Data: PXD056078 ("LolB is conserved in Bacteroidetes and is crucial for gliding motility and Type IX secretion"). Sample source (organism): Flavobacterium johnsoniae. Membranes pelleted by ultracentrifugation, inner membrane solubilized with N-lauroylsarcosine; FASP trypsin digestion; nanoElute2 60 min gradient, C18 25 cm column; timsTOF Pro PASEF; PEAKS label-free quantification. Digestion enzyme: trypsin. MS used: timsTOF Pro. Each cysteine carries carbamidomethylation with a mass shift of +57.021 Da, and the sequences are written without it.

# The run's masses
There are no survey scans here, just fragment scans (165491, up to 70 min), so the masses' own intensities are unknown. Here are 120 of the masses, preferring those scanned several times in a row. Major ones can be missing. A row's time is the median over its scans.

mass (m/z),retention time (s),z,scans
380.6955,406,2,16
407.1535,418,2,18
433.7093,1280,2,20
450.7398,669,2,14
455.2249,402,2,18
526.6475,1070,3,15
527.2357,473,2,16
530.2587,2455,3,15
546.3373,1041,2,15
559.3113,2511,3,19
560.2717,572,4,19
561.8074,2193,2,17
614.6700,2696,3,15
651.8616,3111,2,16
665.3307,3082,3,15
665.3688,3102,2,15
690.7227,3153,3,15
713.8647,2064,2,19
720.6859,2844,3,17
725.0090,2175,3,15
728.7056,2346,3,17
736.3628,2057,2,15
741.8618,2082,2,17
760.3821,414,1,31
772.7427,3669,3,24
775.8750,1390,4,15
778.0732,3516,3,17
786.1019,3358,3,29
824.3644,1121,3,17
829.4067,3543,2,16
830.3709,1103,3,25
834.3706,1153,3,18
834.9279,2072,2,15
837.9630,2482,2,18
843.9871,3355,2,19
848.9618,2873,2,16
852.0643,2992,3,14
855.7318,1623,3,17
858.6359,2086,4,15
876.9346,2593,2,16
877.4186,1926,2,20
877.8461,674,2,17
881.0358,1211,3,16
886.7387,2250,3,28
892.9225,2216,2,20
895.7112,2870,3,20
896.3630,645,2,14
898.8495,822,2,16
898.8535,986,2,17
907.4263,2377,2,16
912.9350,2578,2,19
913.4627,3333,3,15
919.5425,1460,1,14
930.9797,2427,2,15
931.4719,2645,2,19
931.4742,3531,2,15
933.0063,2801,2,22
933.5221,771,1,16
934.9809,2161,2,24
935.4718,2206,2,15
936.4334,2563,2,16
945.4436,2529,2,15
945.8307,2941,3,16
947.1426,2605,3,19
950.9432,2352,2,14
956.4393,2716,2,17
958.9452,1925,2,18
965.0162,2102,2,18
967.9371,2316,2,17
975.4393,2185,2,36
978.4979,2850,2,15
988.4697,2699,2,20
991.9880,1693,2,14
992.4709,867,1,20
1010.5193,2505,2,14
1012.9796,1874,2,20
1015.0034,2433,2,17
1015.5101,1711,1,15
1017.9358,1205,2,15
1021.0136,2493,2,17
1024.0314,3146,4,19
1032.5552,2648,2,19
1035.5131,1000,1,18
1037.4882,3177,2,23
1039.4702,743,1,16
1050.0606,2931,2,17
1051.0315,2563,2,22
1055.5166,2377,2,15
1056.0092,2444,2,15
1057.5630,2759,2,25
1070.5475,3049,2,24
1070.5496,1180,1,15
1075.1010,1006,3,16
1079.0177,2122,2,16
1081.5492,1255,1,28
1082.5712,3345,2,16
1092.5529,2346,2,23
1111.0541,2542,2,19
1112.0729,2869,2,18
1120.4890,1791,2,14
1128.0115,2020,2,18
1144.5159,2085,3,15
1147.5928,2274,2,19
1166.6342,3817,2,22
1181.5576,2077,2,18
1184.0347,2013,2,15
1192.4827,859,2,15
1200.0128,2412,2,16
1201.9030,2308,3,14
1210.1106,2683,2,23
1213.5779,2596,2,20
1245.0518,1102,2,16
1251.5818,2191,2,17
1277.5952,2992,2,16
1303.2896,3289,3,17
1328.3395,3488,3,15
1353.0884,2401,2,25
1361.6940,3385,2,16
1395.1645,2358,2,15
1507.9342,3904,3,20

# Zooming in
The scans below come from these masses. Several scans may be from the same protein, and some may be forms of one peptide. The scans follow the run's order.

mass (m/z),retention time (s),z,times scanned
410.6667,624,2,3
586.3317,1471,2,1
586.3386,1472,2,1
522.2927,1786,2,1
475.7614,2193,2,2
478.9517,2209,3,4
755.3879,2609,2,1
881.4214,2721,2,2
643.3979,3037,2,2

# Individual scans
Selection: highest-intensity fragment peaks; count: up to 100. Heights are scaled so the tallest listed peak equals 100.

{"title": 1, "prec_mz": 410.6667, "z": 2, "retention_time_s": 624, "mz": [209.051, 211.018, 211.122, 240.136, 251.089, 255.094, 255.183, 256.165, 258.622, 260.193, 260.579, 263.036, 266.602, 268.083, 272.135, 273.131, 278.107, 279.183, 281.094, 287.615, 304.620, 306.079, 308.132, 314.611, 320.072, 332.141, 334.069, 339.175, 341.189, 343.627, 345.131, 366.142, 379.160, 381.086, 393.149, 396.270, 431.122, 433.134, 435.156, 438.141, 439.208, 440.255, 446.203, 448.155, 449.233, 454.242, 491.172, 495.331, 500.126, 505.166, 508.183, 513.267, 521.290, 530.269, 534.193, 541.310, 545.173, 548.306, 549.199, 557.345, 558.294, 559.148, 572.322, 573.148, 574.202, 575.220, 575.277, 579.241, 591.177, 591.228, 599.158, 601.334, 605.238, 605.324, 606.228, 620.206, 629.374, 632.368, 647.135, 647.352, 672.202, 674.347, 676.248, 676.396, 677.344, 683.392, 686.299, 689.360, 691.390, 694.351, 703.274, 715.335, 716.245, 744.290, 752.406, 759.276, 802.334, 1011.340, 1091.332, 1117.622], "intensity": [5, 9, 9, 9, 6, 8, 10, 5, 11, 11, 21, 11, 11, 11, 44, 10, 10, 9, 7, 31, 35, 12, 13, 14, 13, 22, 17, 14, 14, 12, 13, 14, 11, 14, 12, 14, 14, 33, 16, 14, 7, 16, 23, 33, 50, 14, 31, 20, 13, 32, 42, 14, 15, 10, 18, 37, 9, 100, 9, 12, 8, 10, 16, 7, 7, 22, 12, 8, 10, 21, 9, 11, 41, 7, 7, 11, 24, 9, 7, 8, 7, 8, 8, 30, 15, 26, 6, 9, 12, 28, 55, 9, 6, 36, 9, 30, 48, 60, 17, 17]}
Ions assigned: no assignments
Top hit: not identified

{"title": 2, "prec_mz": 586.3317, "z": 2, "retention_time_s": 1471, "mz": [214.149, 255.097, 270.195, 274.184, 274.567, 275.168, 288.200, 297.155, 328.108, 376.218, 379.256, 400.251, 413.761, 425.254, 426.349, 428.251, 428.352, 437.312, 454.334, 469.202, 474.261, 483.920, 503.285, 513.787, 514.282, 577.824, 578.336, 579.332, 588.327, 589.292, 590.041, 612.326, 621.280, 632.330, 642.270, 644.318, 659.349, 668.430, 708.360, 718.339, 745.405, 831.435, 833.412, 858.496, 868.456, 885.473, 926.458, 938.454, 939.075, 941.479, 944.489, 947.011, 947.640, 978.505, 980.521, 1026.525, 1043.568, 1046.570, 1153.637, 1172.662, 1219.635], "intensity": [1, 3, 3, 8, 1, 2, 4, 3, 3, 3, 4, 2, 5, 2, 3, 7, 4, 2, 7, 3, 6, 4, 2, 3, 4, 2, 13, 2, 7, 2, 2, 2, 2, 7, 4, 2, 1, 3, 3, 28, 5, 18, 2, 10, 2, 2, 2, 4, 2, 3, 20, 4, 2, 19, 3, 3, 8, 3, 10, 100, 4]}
Ions assigned: {"274.184": "y2", "437.312": "b4-NH3", "454.334": "b4", "513.787": "y9-NH3++", "577.824": "precursor-NH3++", "668.430": "b6", "718.339": "y6", "831.435": "y7", "944.489": "y8", "980.521": "b9-NH3", "1026.525": "y9-NH3", "1043.568": "y9"}
Top hit: KVLIVDDDVR
Reliability: 0.90
Other contenders: none
From: histidine kinase (Fjoh_3354, A5FEK4)

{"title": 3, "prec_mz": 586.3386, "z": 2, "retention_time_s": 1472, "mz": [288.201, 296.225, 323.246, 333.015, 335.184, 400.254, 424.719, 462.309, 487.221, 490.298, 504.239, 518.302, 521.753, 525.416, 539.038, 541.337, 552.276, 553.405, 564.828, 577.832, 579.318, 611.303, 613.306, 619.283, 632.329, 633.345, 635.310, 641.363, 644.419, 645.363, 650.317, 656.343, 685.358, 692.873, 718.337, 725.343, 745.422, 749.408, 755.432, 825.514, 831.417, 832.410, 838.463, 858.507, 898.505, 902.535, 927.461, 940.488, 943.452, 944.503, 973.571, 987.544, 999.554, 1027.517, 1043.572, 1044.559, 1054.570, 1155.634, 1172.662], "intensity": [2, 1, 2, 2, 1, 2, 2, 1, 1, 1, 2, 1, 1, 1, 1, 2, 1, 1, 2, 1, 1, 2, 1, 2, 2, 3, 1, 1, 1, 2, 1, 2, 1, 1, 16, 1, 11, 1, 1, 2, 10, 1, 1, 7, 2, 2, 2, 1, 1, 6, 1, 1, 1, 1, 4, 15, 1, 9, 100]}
The same precursor as scan 2 and at about the same time. The peaks in common include that scan's y6, y7, y8 and y9.
Ions assigned: {"323.246": "b3-H2O", "487.221": "y4-NH3", "504.239": "y4", "553.405": "b5", "577.832": "precursor-NH3++", "718.337": "y6", "831.417": "y7", "944.503": "y8", "1043.572": "y9"}
Top hit: KVLIVDDDVR
Reliability: 0.99
Other contenders: none
From: histidine kinase (Fjoh_3354, A5FEK4)
Probable second peptide in the scan: KGELLNTELR [z=2] - y2 288.201, b5 541.337, y6 745.422, y7 858.507, y8 987.544

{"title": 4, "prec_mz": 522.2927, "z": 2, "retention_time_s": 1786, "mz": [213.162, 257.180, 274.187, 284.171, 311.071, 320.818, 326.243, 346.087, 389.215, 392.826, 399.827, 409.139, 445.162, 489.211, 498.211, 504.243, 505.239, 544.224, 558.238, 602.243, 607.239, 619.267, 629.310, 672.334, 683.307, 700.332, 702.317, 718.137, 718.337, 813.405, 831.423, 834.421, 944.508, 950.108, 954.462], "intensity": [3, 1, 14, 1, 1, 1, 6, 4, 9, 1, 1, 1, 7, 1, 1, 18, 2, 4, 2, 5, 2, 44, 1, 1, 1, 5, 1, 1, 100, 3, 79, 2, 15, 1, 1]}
Against scan 2, the neutral mass is about 128.08 Da lighter. The peaks in common include that scan's y2, y6, y7 and y8.
Ions assigned: {"213.162": "b2", "274.187": "y2", "326.243": "b3", "346.087": "int(DDD)", "389.215": "y3", "504.243": "y4", "602.243": "y5-NH3", "619.267": "y5", "700.332": "y6-H2O", "718.337": "y6", "813.405": "y7-H2O", "831.423": "y7", "944.508": "y8"}
Top hit: VLIVDDDVR
Reliability: 0.99
Other contenders: none
From: histidine kinase (Fjoh_3354, A5FEK4)

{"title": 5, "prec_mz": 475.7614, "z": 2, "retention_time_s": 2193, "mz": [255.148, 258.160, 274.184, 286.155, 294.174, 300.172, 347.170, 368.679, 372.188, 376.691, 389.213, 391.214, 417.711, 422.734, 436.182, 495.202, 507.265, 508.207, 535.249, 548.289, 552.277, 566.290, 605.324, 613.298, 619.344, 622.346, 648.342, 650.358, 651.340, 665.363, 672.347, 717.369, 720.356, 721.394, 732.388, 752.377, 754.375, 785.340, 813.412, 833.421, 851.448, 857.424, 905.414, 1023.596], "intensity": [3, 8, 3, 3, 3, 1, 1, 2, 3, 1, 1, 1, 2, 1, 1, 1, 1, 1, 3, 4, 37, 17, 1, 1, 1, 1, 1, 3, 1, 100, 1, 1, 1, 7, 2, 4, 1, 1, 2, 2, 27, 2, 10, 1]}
Ions assigned: {"258.160": "a2", "274.184": "y2", "286.155": "b2", "300.172": "int(WL)", "372.188": "y3-NH3", "389.213": "y3", "417.711": "y6-NH3++", "535.249": "y4-NH3", "552.277": "y4", "648.342": "y5-NH3", "665.363": "y5", "833.421": "b6", "851.448": "y6"}
Top hit: VWLYDRV
Reliability: 0.99
Other contenders: none
From: histidine kinase (Fjoh_3354, A5FEK4)

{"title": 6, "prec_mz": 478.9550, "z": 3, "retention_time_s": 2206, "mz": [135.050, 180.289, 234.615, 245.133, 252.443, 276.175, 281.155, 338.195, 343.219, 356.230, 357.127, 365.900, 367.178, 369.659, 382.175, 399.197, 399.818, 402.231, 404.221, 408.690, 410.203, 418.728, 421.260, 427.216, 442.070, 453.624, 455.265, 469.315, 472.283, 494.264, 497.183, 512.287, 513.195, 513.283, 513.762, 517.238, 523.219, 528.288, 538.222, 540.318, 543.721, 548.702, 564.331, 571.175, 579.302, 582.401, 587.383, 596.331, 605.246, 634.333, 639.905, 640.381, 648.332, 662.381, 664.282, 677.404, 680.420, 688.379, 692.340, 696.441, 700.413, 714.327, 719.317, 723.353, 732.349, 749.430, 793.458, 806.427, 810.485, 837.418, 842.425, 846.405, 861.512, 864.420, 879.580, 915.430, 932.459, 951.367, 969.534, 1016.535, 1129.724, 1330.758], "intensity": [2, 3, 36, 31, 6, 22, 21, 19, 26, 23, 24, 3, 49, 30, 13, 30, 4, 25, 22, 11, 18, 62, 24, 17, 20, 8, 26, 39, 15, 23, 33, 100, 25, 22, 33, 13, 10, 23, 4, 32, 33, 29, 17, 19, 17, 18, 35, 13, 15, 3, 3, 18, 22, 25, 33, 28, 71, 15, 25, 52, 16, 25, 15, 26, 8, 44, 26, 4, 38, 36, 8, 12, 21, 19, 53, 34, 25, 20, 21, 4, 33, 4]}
Ions assigned: {"356.230": "b3", "382.175": "y3-NH3", "399.197": "y3", "455.265": "int(NLLN)", "469.315": "b4", "512.287": "y4", "540.318": "y9++", "582.401": "b5", "696.441": "b6", "793.458": "b7-NH3", "810.485": "b7"}
Top hit: KLNLLNNILHDK
Reliability: 0.99
Other contenders: none
From: histidine kinase (Fjoh_3354, A5FEK4)

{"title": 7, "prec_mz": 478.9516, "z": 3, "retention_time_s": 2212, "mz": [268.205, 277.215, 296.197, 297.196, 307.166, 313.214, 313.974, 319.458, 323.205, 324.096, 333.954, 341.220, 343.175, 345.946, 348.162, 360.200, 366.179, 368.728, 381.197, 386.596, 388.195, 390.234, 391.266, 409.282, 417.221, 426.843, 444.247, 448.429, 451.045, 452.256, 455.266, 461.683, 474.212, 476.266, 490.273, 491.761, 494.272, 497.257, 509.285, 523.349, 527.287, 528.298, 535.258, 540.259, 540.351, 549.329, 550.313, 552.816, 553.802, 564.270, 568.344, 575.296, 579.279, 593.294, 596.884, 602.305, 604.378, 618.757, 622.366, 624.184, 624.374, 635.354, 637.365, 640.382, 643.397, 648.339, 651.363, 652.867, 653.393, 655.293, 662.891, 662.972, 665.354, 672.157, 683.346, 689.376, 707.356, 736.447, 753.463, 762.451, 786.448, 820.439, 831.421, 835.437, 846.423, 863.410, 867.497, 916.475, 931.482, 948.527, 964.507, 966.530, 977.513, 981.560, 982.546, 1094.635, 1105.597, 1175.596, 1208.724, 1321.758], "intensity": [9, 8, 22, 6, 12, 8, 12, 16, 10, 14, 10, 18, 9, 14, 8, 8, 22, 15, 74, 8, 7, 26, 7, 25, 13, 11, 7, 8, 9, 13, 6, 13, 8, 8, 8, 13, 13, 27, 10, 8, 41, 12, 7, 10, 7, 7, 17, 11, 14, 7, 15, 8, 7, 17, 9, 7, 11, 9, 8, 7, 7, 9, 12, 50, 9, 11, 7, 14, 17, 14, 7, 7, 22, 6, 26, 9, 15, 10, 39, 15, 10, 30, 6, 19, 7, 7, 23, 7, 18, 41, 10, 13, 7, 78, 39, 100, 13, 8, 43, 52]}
Ions assigned: {"323.205": "b3-H2O", "341.220": "b3", "366.179": "int(LHD)", "368.728": "y6-NH3++", "390.234": "y3", "494.272": "int(LHDK)", "509.285": "y4-H2O", "527.287": "y4", "540.351": "a5", "568.344": "b5", "622.366": "y5-H2O", "640.382": "y5", "652.867": "y11-NH3++", "665.354": "b6-NH3", "736.447": "y6-NH3", "753.463": "y6", "867.497": "y7", "964.507": "y8-NH3", "981.560": "y8", "1094.635": "y9", "1321.758": "y11"}
Top hit: LNLLNNILHDKK
Reliability: 0.99
Other contenders: none
From: histidine kinase (Fjoh_3354, A5FEK4)

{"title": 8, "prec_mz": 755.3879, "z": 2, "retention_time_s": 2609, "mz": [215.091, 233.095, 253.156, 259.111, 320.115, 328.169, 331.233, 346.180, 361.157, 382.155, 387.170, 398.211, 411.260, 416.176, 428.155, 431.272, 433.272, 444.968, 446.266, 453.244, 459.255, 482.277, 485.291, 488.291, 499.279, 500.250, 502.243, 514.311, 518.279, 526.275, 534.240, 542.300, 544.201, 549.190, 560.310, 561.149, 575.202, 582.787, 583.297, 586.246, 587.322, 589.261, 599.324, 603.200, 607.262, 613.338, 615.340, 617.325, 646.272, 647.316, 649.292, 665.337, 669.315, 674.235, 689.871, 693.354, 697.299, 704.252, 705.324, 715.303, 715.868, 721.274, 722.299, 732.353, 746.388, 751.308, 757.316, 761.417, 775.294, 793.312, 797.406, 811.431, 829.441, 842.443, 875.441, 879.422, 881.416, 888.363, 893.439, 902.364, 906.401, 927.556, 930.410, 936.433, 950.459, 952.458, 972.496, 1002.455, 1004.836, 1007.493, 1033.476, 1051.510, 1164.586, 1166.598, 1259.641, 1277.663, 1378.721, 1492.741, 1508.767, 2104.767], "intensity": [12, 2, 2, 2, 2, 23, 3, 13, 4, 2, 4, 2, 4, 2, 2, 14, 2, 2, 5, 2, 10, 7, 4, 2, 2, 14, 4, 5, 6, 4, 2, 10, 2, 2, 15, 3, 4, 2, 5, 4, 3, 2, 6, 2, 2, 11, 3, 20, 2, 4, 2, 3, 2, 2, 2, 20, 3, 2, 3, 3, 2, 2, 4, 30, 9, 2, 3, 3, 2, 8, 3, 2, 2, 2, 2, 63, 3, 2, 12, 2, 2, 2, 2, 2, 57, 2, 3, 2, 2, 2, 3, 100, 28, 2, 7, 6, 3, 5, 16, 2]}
Ions assigned: {"233.095": "b2", "328.169": "b3-H2O", "331.233": "y3", "346.180": "b3", "446.266": "y4", "459.255": "b4", "542.300": "b5-H2O", "560.310": "b5", "582.787": "y11++", "599.324": "y6-H2O", "613.338": "b6-H2O", "617.325": "y6", "689.871": "y13++", "732.353": "y7", "746.388": "precursor-H2O++", "875.441": "b8-H2O", "879.422": "y8", "893.439": "b8", "950.459": "b9", "1033.476": "y10-H2O", "1051.510": "y10", "1164.586": "y11", "1259.641": "y12-H2O", "1277.663": "y12", "1378.721": "y13"}
Top hit: MTIITAFDGNDAIK
Reliability: 0.99
Other contenders: none
From: histidine kinase (Fjoh_3354, A5FEK4)

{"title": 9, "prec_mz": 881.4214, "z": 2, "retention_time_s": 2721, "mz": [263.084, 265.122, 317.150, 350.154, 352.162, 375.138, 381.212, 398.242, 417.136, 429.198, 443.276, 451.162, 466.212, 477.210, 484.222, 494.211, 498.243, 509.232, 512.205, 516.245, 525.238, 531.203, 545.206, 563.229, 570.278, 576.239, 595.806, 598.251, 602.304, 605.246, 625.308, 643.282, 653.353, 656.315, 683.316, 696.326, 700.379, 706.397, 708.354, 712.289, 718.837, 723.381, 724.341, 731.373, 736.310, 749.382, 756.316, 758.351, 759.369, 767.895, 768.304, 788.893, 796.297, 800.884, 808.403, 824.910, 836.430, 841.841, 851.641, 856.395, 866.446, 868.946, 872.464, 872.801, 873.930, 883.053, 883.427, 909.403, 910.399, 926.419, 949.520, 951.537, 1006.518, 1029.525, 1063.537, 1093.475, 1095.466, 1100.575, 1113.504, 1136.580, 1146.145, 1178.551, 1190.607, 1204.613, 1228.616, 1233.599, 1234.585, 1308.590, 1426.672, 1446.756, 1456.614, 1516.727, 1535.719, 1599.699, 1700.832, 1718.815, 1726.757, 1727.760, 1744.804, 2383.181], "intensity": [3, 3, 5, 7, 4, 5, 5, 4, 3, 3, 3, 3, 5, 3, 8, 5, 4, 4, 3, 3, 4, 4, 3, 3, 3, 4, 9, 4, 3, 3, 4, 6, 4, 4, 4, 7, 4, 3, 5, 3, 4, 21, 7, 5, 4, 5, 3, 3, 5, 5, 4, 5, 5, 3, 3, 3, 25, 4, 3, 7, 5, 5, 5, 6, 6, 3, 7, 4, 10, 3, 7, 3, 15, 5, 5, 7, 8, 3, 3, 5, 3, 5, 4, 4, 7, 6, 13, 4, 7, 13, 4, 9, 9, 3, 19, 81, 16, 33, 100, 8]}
Ions assigned: no assignments
Top hit: no confident match

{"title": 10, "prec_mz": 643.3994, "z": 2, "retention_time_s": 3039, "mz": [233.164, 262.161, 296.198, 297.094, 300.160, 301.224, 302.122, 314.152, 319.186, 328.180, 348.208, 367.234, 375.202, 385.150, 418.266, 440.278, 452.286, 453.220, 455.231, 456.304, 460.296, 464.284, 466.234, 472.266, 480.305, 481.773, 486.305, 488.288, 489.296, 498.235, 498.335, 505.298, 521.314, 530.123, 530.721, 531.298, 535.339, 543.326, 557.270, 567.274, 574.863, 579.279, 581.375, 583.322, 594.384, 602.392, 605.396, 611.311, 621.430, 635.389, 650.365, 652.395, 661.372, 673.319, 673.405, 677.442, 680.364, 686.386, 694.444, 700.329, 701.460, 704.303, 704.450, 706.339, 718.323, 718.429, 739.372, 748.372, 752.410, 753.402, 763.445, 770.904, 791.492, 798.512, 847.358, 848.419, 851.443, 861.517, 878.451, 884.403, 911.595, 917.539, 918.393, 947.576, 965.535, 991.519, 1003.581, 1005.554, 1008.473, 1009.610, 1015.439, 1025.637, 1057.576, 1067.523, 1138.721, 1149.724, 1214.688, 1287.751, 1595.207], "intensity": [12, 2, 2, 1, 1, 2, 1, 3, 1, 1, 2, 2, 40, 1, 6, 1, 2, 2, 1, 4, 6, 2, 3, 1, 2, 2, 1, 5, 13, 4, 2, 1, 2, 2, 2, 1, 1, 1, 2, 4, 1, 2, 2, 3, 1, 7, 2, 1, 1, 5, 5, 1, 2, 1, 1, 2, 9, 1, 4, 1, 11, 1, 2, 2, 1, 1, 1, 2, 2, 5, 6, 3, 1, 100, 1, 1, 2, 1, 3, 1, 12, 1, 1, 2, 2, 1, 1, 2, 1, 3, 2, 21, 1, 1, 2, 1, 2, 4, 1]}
Ions assigned: {"233.164": "a2", "375.202": "b3", "418.266": "y4", "456.304": "y9++", "460.296": "a4", "488.288": "b4", "489.296": "y5", "602.392": "y6", "701.460": "y7", "798.512": "y8", "911.595": "y9", "1025.637": "y10", "1138.721": "y11"}
Top hit: FLNLPVIAVTAK
Reliability: 0.99
Other contenders: none
From: histidine kinase (Fjoh_3354, A5FEK4)

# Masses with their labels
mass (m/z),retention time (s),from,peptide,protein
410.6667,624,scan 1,no label,-
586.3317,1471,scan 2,KVLIVDDDVR,histidine kinase (A5FEK4)
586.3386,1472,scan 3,KVLIVDDDVR,histidine kinase (A5FEK4)
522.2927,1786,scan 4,VLIVDDDVR,histidine kinase (A5FEK4)
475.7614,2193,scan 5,VWLYDRV,histidine kinase (A5FEK4)
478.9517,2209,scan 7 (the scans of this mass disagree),LNLLNNILHDKK,histidine kinase (A5FEK4)
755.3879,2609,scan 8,MTIITAFDGNDAIK,histidine kinase (A5FEK4)
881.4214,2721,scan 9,no label,-
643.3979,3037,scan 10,FLNLPVIAVTAK,histidine kinase (A5FEK4)

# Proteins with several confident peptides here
- Scans 2, 3, 4, 5, 6, 7, 8 and 10: 7 peptides of histidine kinase (Fjoh_3354, A5FEK4). These scans cover residues 1056-1077, 1091-1104, 1139-1150 and 1183-1189 of its 1189 residues.